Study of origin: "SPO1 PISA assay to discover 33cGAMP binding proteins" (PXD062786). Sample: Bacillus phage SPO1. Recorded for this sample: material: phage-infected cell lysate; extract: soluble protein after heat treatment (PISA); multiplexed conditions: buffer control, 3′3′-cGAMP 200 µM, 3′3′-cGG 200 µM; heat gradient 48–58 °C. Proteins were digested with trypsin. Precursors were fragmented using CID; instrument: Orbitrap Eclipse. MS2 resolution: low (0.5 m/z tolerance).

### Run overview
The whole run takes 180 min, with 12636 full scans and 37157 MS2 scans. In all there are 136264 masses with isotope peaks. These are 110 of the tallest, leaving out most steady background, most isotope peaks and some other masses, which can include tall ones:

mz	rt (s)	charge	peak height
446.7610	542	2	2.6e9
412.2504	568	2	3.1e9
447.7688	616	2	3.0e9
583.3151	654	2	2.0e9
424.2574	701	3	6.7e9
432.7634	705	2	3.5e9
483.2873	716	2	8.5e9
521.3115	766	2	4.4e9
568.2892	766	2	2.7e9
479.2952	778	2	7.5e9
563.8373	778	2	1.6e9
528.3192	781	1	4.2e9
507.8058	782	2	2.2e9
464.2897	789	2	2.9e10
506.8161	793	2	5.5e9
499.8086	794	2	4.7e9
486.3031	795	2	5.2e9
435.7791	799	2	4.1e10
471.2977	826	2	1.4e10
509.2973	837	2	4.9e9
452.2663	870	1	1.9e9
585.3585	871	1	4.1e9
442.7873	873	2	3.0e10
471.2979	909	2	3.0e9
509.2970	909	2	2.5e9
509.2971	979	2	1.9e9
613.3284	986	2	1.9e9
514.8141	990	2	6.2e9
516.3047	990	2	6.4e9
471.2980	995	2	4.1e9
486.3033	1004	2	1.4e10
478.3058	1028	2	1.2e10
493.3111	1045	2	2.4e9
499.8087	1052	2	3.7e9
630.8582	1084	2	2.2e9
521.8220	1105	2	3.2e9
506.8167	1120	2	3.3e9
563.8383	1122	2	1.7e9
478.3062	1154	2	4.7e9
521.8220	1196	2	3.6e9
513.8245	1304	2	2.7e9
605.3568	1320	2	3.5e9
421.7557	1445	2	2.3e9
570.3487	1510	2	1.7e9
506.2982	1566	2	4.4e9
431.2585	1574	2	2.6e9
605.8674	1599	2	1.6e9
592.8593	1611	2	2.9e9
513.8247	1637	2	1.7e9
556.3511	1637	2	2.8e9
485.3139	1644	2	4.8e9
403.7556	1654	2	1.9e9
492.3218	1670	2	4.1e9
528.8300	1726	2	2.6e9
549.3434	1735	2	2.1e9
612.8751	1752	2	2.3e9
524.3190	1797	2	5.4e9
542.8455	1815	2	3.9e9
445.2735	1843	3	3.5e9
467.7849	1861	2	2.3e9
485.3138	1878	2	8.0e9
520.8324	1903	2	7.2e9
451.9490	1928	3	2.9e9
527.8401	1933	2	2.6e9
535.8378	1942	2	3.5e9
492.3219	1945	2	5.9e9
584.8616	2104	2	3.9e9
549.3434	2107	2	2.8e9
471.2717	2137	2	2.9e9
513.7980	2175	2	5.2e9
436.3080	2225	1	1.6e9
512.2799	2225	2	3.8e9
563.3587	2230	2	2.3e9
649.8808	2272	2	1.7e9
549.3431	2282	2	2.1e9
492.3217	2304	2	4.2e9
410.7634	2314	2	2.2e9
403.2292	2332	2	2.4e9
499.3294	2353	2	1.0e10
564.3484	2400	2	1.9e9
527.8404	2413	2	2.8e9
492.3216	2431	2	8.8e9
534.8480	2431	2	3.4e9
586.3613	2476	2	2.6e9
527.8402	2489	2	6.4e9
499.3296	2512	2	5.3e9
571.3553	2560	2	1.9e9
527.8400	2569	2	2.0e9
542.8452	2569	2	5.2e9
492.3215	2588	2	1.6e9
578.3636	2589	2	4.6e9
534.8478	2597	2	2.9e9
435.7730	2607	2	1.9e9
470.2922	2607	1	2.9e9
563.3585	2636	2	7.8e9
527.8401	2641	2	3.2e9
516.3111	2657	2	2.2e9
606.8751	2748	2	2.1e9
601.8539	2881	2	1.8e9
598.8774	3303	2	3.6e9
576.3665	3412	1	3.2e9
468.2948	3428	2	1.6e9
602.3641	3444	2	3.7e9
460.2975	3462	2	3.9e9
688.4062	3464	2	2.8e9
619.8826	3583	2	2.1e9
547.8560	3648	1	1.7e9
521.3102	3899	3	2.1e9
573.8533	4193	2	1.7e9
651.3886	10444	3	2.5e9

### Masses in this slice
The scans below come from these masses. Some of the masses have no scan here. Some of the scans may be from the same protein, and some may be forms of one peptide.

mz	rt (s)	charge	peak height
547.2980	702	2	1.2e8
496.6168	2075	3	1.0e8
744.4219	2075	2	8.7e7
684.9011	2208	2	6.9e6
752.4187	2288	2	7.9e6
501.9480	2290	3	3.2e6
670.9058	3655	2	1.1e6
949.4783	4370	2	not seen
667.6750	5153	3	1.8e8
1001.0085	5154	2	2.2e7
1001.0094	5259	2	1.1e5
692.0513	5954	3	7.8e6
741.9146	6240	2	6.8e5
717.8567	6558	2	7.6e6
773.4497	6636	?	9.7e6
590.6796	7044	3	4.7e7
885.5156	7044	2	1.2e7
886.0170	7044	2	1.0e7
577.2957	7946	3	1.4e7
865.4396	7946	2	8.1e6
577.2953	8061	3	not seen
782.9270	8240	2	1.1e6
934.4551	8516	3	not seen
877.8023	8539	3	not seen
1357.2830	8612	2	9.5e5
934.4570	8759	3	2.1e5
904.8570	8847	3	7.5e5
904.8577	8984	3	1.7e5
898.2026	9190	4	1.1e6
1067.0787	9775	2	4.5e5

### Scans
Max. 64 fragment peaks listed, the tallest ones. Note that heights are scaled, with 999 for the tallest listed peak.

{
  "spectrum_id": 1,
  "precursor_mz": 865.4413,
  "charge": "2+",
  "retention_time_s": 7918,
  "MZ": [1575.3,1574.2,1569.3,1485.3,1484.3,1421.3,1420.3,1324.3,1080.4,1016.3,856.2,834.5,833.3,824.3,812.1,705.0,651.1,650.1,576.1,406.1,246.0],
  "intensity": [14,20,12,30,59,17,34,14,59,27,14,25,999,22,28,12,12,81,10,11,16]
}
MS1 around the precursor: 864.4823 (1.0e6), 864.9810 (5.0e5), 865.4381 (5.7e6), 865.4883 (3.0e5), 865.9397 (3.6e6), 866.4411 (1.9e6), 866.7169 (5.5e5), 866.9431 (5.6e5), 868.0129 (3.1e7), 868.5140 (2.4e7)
Marked peaks: 246.0 [y2], 576.1 [b3], 650.1 [y6], 651.1 [y6 iso1], 824.3 [a5], 1080.4 [b7], 1484.3 [b11], 1485.3 [b11 iso1]
What it could be: {"[TMTpro]-TVAEM[Oxidation]IDAFADAR": "90%"}

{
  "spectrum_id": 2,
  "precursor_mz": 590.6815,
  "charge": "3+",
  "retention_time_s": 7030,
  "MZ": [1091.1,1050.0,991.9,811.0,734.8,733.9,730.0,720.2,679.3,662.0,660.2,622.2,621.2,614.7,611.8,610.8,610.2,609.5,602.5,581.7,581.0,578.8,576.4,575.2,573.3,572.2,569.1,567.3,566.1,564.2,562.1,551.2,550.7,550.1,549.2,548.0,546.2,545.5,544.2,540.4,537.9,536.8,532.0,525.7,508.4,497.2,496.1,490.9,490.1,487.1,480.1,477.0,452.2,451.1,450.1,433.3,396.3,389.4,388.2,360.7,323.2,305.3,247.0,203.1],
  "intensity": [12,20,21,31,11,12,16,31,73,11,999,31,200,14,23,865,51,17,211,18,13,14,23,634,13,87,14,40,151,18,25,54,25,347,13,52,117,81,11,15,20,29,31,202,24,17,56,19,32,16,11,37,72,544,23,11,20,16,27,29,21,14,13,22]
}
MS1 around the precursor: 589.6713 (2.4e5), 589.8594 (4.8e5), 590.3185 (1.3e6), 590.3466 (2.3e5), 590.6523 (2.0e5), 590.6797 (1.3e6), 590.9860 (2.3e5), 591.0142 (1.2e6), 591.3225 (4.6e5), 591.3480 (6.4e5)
Marked peaks: 360.7 [y4++], 396.3 [y5++], 451.1 [y1], 452.2 [y1 iso1], 490.1 [b6++], 525.7 [b7++], 550.1 [y2], 566.1 [b8-H2O++], 575.2 [b8++], 610.8 [b9++], 621.2 [y3], 622.2 [y3 iso1], 660.2 [b10++], 720.2 [y4], 811.0 [b4]
What it could be: {"[TMTpro]-EFTEPAAVAVK[TMTpro]": "99%"}

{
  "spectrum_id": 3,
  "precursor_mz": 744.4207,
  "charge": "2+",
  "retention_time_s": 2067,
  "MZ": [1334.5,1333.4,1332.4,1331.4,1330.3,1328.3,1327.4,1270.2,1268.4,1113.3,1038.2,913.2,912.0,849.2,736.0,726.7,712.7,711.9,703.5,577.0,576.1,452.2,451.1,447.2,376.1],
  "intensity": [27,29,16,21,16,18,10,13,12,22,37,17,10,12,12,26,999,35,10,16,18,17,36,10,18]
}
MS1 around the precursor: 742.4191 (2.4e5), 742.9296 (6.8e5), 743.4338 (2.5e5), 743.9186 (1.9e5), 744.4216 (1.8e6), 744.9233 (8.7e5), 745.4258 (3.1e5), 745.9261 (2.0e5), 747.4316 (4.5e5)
Marked peaks: 451.1 [y1]
What it could be: {"[TMTpro]-AAESGM[Oxidation]AVK[TMTpro]": "90%"}

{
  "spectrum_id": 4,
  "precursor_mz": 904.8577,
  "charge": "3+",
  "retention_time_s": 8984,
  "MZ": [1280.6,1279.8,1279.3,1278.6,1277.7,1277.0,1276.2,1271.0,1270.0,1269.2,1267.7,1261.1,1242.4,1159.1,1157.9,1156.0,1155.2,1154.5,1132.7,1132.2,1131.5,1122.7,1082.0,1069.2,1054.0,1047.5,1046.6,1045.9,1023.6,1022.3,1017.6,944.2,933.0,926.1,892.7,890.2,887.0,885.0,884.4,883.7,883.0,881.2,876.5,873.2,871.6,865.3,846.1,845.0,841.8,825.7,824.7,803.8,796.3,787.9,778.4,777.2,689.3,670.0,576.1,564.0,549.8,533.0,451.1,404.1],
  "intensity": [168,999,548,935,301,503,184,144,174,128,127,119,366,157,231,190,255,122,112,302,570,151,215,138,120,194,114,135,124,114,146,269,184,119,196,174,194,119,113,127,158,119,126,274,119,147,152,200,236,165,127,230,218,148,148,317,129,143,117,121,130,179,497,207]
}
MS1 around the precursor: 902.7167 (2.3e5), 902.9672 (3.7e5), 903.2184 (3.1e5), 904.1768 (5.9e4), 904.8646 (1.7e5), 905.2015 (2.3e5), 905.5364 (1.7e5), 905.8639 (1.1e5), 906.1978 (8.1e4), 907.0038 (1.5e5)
Marked peaks: 404.1 [b1], 451.1 [y1], 576.1 [b3], 777.2 [y8++], 883.7 [y2], 1046.6 [b7], 1069.2 [y13++], 1131.5 [b15++], 1155.2 [y15++]
What it could be: {"[TMTpro]-VGDEVEIIGLQEENK[TMTpro]K[TMTpro]": "98%"}

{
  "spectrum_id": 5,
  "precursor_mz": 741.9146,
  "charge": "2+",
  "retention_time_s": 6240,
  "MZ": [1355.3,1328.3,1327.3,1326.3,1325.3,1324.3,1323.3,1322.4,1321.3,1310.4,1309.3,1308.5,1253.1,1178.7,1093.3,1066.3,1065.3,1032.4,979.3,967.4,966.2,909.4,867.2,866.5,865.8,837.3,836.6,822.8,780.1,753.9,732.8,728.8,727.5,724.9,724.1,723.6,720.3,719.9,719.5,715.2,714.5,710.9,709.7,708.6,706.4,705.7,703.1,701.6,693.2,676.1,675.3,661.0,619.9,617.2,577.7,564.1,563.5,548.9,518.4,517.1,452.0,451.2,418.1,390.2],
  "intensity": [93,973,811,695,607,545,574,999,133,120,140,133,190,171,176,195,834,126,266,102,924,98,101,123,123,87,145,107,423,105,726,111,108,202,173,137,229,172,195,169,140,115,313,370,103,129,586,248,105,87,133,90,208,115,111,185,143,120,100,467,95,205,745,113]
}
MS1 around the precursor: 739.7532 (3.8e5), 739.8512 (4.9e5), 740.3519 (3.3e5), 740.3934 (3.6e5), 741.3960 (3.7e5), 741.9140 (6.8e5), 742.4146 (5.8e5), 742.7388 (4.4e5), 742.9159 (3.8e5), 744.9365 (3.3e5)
Marked peaks: 418.1 [b1], 517.1 [b2], 617.2 [y5], 675.3 [a4], 703.1 [b4], 732.8 [precursor-H2O++], 780.1 [y6], 966.2 [y8], 967.4 [y8 iso1], 979.3 [b6], 1065.3 [y9], 1066.3 [y9 iso1], 1093.3 [b7], 1308.5 [b9]
What it could be: {"[TMTpro]-LVGEYLNTNR": "99%"}

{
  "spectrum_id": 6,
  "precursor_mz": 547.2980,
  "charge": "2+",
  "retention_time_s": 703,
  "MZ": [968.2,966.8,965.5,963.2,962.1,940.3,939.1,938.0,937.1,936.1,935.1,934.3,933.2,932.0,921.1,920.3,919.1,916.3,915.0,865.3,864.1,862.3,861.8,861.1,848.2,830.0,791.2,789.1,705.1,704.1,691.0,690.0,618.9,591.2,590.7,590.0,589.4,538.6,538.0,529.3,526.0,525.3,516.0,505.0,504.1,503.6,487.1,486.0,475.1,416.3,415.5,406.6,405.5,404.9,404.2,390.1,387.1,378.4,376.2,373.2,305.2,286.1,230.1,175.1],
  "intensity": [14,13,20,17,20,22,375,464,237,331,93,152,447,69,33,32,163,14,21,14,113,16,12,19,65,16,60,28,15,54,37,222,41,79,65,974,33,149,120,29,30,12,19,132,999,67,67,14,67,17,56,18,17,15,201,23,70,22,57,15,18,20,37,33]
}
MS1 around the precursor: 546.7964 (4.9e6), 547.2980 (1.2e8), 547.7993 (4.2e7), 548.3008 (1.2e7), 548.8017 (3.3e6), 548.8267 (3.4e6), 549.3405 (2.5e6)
Marked peaks: 175.1 [y1], 376.2 [a1], 390.1 [y4], 404.2 [b1], 475.1 [b2], 487.1 [y5-NH3], 504.1 [y5], 505.0 [y5 iso1], 538.0 [precursor-H2O++], 590.0 [b3], 690.0 [y7], 691.0 [y7 iso1], 704.1 [b4], 705.1 [b4 iso1], 791.2 [b5], 848.2 [b6], 919.1 [b7], 920.3 [b7 iso1]
What it could be: {"[TMTpro]-VADNSGAR": "99%"}

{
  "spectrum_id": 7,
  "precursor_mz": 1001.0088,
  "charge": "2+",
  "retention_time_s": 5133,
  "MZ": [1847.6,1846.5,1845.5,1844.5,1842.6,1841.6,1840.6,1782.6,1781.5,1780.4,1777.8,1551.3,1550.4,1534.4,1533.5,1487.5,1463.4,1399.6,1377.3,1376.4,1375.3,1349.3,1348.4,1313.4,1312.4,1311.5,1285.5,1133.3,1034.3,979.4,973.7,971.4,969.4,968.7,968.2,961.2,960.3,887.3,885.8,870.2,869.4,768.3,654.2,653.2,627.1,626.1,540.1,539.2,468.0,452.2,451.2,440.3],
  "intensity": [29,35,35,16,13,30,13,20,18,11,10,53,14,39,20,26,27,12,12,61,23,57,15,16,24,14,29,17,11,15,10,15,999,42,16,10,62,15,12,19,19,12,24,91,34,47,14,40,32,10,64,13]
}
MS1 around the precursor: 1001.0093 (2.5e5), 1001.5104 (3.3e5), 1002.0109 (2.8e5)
Marked peaks: 451.2 [y1], 452.2 [y1 iso1], 468.0 [b1], 539.2 [b2], 540.1 [b2 iso1], 626.1 [b3], 653.2 [y3], 654.2 [y3 iso1], 768.3 [y4], 1375.3 [y9]
What it could be: {"[TMTpro]-YASPYM[Oxidation]VTDSDK[TMTpro]": "90%"}

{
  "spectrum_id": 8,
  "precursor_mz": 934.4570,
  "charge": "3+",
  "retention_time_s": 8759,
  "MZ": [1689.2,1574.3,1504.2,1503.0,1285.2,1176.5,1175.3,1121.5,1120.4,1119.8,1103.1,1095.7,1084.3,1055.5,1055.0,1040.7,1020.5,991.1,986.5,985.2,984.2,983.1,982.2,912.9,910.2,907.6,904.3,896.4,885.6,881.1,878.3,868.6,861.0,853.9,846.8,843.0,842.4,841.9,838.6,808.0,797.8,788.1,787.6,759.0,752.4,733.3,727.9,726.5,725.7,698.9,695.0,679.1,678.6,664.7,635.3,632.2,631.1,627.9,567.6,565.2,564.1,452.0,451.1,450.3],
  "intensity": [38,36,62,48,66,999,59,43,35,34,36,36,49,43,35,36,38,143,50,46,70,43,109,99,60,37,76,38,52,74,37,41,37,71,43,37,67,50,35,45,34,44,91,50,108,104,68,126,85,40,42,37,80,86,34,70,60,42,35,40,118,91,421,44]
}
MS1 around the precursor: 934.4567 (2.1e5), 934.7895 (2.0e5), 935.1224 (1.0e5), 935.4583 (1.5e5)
Marked peaks: 451.1 [y1], 452.0 [y1 iso1], 564.1 [y2], 565.2 [y2 iso1], 678.6 [b10++], 752.4 [b11++], 759.0 [y10++], 787.6 [b12++], 910.2 [y13++], 982.2 [b6], 983.1 [b6 iso1], 984.2 [y5], 985.2 [y5 iso1], 991.1 [b15++], 1176.5 [b18++], 1285.2 [b9]
What it could be: {"[TMTpro]-SM[Oxidation]WEGASSEAFADQYEQLK[TMTpro]": "95%"}

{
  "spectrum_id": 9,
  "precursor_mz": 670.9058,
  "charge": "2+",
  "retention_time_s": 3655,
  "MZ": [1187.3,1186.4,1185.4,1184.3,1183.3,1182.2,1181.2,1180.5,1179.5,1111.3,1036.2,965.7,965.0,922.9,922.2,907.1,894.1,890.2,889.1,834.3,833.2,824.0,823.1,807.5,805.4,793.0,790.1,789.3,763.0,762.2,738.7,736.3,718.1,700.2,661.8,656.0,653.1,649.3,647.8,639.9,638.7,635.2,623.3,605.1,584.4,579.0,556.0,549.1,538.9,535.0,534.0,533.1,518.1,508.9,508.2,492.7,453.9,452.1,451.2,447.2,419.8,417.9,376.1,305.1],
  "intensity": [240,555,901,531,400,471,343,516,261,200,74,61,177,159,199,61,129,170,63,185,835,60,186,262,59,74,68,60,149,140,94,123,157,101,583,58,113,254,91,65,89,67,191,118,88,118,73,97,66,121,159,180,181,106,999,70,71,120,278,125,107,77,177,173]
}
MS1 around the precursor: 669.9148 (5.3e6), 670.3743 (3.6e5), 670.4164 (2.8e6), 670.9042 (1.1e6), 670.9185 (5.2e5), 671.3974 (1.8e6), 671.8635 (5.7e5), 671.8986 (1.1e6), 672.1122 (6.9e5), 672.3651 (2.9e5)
Marked peaks: 376.1 [b1], 447.2 [b2], 451.2 [y1], 508.2 [y2], 518.1 [b3], 623.3 [y3], 661.8 [precursor-H2O++], 700.2 [b5-H2O], 736.3 [y4], 833.2 [b6], 834.3 [b6 iso1], 890.2 [b7], 965.7 [y7]
What it could be: {"[TMTpro]-AAASLDGK[TMTpro]": "99%"}

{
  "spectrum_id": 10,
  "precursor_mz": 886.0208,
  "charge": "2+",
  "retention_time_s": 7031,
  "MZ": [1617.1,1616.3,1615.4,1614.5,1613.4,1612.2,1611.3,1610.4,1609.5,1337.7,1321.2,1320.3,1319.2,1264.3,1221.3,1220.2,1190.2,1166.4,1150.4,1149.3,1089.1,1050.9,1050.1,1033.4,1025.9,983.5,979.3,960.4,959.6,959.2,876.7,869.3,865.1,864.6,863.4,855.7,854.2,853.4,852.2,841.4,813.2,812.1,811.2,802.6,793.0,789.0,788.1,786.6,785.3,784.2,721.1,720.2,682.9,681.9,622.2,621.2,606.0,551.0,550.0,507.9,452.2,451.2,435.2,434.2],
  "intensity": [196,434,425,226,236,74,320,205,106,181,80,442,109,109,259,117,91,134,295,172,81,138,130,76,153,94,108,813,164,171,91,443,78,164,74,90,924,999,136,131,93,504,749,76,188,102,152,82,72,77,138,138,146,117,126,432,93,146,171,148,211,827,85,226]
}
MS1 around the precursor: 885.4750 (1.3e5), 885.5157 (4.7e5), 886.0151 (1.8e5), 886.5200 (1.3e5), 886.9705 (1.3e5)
Marked peaks: 434.2 [b1 or y1-NH3], 451.2 [y1], 452.2 [y1 iso1], 550.0 [y2], 621.2 [y3], 622.2 [y3 iso1], 720.2 [y4], 793.0 [b4-H2O], 811.2 [b4], 812.1 [b4 iso1], 959.2 [y7], 979.3 [b6], 1033.4 [b7-NH3], 1149.3 [b8]
What it could be: {"[TMTpro]-EFTEPAAVAVK[TMTpro] at M+1": "99%"}

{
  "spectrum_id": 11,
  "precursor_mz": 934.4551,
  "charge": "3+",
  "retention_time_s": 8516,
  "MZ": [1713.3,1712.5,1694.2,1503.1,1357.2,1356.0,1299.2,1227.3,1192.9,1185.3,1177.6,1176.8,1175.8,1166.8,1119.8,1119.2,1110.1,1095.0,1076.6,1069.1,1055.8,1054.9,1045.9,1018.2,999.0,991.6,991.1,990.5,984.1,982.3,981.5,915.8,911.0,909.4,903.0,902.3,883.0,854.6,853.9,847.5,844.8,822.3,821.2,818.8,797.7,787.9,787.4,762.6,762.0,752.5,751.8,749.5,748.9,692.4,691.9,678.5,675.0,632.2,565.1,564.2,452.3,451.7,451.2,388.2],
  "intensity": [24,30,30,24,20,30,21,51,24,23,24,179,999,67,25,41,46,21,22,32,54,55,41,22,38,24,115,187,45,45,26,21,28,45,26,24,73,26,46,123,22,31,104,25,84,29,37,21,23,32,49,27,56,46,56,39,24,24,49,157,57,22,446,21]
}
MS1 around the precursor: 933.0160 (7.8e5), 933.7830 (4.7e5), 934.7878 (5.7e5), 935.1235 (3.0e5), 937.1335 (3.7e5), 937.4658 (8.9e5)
The same precursor as scan 8, but 4 min earlier. Recurring here: scan 8's b6, y1 and y2.
Marked peaks: 451.2 [y1], 564.2 [y2], 565.1 [y2 iso1], 692.4 [y3], 821.2 [y4], 822.3 [y4 iso1], 909.4 [b14++], 982.3 [b6], 990.5 [b15++], 1175.8 [b18++], 1227.3 [y7]
What it could be: {"[TMTpro]-SM[Oxidation]WEGASSEAFADQYEQLK[TMTpro]": "95%"}

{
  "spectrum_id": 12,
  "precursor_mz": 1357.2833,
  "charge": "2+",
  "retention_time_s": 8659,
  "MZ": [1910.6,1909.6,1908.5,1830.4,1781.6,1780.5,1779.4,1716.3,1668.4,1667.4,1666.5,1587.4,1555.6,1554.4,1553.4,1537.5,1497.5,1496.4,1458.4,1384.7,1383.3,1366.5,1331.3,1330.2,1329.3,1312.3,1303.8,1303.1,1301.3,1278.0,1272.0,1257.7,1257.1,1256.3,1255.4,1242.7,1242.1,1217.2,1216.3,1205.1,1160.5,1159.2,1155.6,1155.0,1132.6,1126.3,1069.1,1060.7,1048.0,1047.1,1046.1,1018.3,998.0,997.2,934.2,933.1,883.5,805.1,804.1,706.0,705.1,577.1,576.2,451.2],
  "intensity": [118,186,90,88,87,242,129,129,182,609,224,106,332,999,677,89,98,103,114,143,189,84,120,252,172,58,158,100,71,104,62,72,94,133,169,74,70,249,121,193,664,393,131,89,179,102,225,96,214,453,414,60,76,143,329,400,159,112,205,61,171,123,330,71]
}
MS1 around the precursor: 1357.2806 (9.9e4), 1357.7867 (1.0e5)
Marked peaks: 451.2 [y1], 576.2 [b3], 577.1 [b3 iso1], 705.1 [b4], 706.0 [b4 iso1], 804.1 [b5], 805.1 [b5 iso1], 883.5 [y2], 933.1 [b6], 1018.3 [a7], 1046.1 [b7], 1069.1 [y13++], 1126.3 [y4 or y14++], 1155.0 [y15++], 1159.2 [b8], 1216.3 [b9], 1255.4 [y5], 1256.3 [y5 iso1], 1366.5 [y6-NH3]
What it could be: {"[TMTpro]-VGDEVEIIGLQEENK[TMTpro]K[TMTpro] at M+1": "95%"}

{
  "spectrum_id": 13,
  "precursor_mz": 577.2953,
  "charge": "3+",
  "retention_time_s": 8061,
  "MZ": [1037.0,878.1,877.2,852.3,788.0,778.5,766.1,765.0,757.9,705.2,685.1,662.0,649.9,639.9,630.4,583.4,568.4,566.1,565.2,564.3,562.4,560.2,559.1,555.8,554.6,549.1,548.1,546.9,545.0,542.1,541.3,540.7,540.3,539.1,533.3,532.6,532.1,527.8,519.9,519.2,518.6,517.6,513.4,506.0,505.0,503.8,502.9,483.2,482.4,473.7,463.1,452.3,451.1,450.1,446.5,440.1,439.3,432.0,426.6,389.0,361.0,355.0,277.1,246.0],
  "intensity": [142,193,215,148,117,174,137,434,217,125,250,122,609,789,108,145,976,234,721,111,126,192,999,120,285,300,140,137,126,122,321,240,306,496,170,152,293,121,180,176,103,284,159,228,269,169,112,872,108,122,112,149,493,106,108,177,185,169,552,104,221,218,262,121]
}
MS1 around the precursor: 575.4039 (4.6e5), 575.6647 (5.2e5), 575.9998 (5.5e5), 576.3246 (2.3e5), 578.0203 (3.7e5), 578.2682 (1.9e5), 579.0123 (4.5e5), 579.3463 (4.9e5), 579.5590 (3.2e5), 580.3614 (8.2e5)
Marked peaks: 246.0 [y2], 361.0 [y3], 426.6 [b5++], 432.0 [y4], 483.2 [b6++], 505.0 [b2], 540.7 [b7++], 548.1 [a3], 649.9 [b9++ or y6], 685.1 [b10++], 705.2 [b4], 765.0 [y7], 766.1 [y7 iso1], 852.3 [b5]
What it could be: {"[TMTpro]-TVAEM[Oxidation]IDAFADAR": "99%"}

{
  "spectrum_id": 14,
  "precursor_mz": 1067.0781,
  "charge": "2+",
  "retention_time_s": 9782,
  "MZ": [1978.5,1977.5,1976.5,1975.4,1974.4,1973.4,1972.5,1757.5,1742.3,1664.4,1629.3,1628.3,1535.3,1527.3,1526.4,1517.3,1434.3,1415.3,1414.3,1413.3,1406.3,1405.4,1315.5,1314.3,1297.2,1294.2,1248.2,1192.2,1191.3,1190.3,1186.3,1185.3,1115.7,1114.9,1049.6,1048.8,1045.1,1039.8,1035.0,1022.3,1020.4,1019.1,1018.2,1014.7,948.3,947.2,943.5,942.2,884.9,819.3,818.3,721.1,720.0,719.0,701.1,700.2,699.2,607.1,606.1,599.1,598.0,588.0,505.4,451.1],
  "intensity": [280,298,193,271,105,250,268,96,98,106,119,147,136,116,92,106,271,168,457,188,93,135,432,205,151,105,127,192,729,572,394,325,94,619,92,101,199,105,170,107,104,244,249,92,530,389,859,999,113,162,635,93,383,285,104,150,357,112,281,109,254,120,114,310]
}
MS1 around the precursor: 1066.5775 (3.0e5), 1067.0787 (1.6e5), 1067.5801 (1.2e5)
Marked peaks: 451.1 [y1], 588.0 [b3-H2O], 598.0 [y2], 599.1 [y2 iso1], 606.1 [b3], 607.1 [b3 iso1], 699.2 [y3], 700.2 [y3 iso1], 719.0 [b4], 818.3 [b5], 819.3 [b5 iso1], 942.2 [y5], 947.2 [b6], 1018.2 [b7], 1185.3 [y8], 1190.3 [b9], 1297.2 [y9-NH3], 1314.3 [y9], 1405.4 [a11], 1413.3 [y10], 1526.4 [y11]
What it could be: {"[TMTpro]-AETIVEAGDGWTFK[TMTpro] at M+1": "99%"}

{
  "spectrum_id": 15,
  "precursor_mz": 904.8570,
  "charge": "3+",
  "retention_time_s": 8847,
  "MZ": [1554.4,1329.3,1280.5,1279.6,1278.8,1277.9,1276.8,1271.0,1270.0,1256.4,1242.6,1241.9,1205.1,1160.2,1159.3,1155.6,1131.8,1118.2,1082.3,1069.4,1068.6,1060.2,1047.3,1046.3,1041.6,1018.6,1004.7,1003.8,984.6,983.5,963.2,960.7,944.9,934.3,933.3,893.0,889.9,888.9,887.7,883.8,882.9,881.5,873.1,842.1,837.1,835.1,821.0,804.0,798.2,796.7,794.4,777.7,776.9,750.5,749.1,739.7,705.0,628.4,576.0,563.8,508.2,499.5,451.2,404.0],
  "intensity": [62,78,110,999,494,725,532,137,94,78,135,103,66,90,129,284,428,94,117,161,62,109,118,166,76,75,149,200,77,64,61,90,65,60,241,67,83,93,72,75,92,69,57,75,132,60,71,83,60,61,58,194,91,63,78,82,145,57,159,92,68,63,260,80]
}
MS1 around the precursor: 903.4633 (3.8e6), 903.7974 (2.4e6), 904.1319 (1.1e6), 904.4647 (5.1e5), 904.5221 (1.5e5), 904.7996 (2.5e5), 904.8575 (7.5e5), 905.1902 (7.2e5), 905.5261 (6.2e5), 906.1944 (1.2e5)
Same precursor as scan 4, but 2 min earlier. The peaks in common include that scan's b1, b3, b7, b15++, y1, y8++ and y13++.
Marked peaks: 404.0 [b1], 451.2 [y1], 563.8 [y4++], 576.0 [b3], 628.4 [y5++], 705.0 [b4], 777.7 [y8++], 804.0 [b5], 933.3 [b6], 934.3 [b6 iso1], 1046.3 [b7], 1047.3 [b7 iso1], 1069.4 [y13++], 1131.8 [b15++], 1159.3 [b8], 1160.2 [b8 iso1]
What it could be: {"[TMTpro]-VGDEVEIIGLQEENK[TMTpro]K[TMTpro]": "99%"}

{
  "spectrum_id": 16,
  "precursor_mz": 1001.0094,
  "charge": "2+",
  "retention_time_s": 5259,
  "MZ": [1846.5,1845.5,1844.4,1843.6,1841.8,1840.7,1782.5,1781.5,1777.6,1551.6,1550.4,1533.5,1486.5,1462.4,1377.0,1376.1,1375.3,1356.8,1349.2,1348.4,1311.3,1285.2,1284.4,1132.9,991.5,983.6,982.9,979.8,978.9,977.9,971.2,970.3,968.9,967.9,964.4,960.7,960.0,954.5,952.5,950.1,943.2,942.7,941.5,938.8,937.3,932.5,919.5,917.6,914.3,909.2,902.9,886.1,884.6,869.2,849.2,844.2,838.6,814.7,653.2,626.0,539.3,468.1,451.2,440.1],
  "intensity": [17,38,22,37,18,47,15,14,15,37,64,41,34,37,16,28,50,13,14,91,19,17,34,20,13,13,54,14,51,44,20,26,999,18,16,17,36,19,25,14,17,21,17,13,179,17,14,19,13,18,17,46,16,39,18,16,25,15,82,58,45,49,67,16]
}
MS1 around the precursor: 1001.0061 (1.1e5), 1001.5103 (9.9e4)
The same precursor as scan 7, but 2 min later. Recurring here: that scan's b1, b2, b3, y1, y3 and y9.
Marked peaks: 451.2 [y1], 468.1 [b1], 539.3 [b2], 626.0 [b3], 653.2 [y3], 869.2 [y5], 886.1 [b5], 1348.4 [b9], 1349.2 [b9 iso1], 1375.3 [y9], 1462.4 [y10], 1533.5 [y11], 1550.4 [b11], 1551.6 [b11 iso1]
What it could be: {"[TMTpro]-YASPYM[Oxidation]VTDSDK[TMTpro]": "99%"}

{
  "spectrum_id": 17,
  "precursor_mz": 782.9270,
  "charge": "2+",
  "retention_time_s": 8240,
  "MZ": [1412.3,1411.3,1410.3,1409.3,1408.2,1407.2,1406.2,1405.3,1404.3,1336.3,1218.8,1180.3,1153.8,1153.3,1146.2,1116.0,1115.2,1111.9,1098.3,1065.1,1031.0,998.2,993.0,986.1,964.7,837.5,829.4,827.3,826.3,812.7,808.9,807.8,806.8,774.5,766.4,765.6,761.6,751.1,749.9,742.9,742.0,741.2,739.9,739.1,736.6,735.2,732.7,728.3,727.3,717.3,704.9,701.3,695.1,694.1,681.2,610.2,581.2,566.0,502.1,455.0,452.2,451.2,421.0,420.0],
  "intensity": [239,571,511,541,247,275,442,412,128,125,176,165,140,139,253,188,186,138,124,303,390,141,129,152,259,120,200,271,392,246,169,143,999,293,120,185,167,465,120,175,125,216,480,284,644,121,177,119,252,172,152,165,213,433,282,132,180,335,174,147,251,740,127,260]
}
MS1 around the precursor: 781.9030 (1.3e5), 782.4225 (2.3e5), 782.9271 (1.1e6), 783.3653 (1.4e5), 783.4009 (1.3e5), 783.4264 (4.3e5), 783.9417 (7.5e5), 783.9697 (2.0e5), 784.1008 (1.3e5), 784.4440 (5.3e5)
Marked peaks: 420.0 [b1], 451.2 [y1], 452.2 [y1 iso1], 727.3 [y3], 728.3 [y3 iso1], 739.1 [b4], 826.3 [y4], 827.3 [y4 iso1]
What it could be: {"[TMTpro]-DFGDVFEK[TMTpro]": "90%"}

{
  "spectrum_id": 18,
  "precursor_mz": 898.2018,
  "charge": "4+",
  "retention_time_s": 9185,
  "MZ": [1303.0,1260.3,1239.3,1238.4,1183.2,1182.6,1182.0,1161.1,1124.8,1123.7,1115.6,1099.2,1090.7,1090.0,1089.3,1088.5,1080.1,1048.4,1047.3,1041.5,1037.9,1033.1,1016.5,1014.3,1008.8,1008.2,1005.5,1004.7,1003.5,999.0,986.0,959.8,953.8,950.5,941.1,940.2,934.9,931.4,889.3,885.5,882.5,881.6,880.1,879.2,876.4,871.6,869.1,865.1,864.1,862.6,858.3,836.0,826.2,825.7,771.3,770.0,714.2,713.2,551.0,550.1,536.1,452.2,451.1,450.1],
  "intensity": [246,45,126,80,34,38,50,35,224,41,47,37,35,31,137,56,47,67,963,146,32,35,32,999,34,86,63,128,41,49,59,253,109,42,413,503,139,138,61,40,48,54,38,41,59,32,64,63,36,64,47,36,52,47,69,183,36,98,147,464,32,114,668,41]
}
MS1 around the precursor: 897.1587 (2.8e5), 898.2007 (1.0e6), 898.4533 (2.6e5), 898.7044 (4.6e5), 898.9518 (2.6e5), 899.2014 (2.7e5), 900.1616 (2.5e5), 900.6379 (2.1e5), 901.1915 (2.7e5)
Marked peaks: 451.1 [y1], 452.2 [y1 iso1], 550.1 [y2], 551.0 [y2 iso1], 713.2 [y3], 714.2 [y3 iso1], 770.0 [y4], 931.4 [b14-H2O++], 940.2 [b14++], 999.0 [y16++], 1089.3 [b17++], 1099.2 [b7], 1124.8 [b18++], 1182.0 [b19++], 1238.4 [b20++], 1303.0 [b21++]
What it could be: {"[TMTpro]-AQM[Oxidation]TAFELDHEGQTPSLADLQSEGYVK[TMTpro]": "95%"}

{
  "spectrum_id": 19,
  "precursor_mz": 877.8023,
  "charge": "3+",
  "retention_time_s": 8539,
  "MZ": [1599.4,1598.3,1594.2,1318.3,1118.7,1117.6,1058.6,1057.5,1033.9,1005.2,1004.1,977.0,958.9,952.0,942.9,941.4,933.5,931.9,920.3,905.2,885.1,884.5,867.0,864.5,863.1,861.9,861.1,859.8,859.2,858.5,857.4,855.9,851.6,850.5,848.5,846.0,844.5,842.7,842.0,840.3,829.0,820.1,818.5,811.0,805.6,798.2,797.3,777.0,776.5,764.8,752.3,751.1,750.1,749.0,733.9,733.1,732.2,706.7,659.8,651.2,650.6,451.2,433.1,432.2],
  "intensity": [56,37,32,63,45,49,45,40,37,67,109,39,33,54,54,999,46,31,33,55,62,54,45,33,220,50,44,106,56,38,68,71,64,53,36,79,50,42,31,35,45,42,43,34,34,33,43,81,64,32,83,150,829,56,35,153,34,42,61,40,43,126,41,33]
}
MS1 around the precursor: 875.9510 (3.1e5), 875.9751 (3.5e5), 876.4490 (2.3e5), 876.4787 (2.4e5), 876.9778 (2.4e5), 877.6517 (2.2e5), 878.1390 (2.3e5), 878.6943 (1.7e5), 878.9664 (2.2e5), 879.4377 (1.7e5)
Marked peaks: 451.2 [y1], 659.8 [b10++], 706.7 [y10++], 733.1 [b4 or b11++], 750.1 [y4], 751.1 [y4 iso1], 777.0 [b12++], 820.1 [b13++], 863.1 [y5], 905.2 [b6], 941.4 [b15++], 1004.1 [b7], 1005.2 [b7 iso1], 1318.3 [b10]
What it could be: {"[TMTpro]-DTVITAVNTVM[Oxidation]SSEIPSDK[TMTpro]": "99%"}

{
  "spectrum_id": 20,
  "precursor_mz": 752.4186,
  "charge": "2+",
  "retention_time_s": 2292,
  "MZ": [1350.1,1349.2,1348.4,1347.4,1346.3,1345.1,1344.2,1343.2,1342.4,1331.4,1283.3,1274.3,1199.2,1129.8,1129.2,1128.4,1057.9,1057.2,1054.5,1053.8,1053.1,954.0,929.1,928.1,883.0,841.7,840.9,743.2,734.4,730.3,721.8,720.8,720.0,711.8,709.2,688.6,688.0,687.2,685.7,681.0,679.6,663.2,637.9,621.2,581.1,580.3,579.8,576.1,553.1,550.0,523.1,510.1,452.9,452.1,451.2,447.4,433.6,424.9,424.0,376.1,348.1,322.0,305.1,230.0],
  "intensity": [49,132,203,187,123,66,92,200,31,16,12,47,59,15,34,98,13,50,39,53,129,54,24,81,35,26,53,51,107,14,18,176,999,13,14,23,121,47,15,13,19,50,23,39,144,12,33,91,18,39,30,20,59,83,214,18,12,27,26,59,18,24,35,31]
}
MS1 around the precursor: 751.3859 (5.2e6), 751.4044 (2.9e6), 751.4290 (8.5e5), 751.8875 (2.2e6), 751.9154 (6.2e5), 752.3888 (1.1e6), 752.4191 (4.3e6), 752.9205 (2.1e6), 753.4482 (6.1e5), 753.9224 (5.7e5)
Marked peaks: 348.1 [a1], 376.1 [b1], 451.2 [y1], 452.1 [y1 iso1], 550.0 [y2], 576.1 [b3], 621.2 [y3], 663.2 [b4], 720.0 [b5], 720.8 [b5 iso1], 743.2 [precursor-H2O++], 883.0 [b6], 928.1 [y6], 929.1 [y6 iso1], 1053.1 [b8], 1057.2 [y7], 1128.4 [y8], 1129.2 [y8 iso1]
What it could be: {"[TMTpro]-AAESGM[Dioxidation]AVK[TMTpro]": "90%"}

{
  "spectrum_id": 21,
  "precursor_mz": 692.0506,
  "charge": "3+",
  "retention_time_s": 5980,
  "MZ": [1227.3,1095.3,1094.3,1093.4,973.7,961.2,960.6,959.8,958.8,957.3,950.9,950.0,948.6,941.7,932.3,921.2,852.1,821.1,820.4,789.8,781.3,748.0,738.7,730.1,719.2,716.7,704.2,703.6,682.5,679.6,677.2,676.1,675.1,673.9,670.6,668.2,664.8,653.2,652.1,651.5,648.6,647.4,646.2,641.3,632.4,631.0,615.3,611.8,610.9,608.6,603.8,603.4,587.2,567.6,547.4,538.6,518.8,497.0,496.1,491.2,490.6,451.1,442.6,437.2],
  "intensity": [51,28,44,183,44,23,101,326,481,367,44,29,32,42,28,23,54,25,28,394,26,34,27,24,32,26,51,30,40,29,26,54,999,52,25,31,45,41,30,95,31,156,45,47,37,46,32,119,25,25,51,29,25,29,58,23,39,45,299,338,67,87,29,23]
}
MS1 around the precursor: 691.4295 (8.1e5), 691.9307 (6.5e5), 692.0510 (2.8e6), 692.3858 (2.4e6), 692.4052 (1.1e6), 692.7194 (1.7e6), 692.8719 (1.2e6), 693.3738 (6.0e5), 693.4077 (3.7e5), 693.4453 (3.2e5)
Marked peaks: 496.1 [y4], 497.0 [y4 iso1], 611.8 [b5++], 647.4 [b6++], 668.2 [y6], 781.3 [y7], 789.8 [b9++], 1093.4 [y10], 1094.3 [y10 iso1]
What it could be: {"[TMTpro]-K[TMTpro]EDIQAIGDSSFR": "99%"}

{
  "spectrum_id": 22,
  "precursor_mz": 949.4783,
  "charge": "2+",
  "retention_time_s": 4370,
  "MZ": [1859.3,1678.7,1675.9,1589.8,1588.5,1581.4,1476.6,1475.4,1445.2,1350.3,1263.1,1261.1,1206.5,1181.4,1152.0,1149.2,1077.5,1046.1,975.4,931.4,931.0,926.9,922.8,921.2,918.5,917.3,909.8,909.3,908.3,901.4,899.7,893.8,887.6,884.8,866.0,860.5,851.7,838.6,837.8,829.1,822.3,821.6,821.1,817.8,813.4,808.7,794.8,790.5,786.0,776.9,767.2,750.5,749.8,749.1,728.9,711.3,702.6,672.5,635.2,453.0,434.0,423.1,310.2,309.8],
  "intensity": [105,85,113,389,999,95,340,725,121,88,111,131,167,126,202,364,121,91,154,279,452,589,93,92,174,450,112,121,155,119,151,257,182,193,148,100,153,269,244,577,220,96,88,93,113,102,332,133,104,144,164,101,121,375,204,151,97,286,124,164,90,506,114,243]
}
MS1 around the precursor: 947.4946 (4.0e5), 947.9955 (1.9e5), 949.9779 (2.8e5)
Marked peaks: 309.8 [y3], 423.1 [y4], 635.2 [b3], 749.1 [b4], 822.3 [y8], 829.1 [b5-NH3], 975.4 [b6], 1149.2 [y11], 1475.4 [b11], 1588.5 [b12]
What it could be: {"[TMTpro]-TQTNPETGQTIISGM[Oxidation]": "98%"}

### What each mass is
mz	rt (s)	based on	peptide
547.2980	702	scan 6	[TMTpro]-VADNSGAR
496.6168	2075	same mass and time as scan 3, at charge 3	[TMTpro]-AAESGM[Oxidation]AVK[TMTpro]
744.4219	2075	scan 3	[TMTpro]-AAESGM[Oxidation]AVK[TMTpro]
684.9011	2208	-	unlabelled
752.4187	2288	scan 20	[TMTpro]-AAESGM[Dioxidation]AVK[TMTpro]
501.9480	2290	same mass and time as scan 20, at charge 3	[TMTpro]-AAESGM[Dioxidation]AVK[TMTpro]
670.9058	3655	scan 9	[TMTpro]-AAASLDGK[TMTpro]
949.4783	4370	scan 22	[TMTpro]-TQTNPETGQTIISGM[Oxidation]
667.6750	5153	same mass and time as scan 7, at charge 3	[TMTpro]-YASPYM[Oxidation]VTDSDK[TMTpro]
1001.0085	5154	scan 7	[TMTpro]-YASPYM[Oxidation]VTDSDK[TMTpro]
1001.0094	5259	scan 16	[TMTpro]-YASPYM[Oxidation]VTDSDK[TMTpro]
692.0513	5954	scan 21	[TMTpro]-K[TMTpro]EDIQAIGDSSFR
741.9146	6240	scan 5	[TMTpro]-LVGEYLNTNR
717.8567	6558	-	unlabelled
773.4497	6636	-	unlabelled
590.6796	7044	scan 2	[TMTpro]-EFTEPAAVAVK[TMTpro]
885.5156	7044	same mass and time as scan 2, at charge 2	[TMTpro]-EFTEPAAVAVK[TMTpro]
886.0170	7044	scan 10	[TMTpro]-EFTEPAAVAVK[TMTpro] at M+1
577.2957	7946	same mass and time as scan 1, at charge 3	[TMTpro]-TVAEM[Oxidation]IDAFADAR
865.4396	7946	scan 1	[TMTpro]-TVAEM[Oxidation]IDAFADAR
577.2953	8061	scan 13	[TMTpro]-TVAEM[Oxidation]IDAFADAR
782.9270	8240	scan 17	[TMTpro]-DFGDVFEK[TMTpro]
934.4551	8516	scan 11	[TMTpro]-SM[Oxidation]WEGASSEAFADQYEQLK[TMTpro]
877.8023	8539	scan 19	[TMTpro]-DTVITAVNTVM[Oxidation]SSEIPSDK[TMTpro]
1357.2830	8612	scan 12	[TMTpro]-VGDEVEIIGLQEENK[TMTpro]K[TMTpro] at M+1
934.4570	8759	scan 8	[TMTpro]-SM[Oxidation]WEGASSEAFADQYEQLK[TMTpro]
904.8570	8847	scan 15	[TMTpro]-VGDEVEIIGLQEENK[TMTpro]K[TMTpro]
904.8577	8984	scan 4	[TMTpro]-VGDEVEIIGLQEENK[TMTpro]K[TMTpro]
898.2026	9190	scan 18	[TMTpro]-AQM[Oxidation]TAFELDHEGQTPSLADLQSEGYVK[TMTpro]
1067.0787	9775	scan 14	[TMTpro]-AETIVEAGDGWTFK[TMTpro] at M+1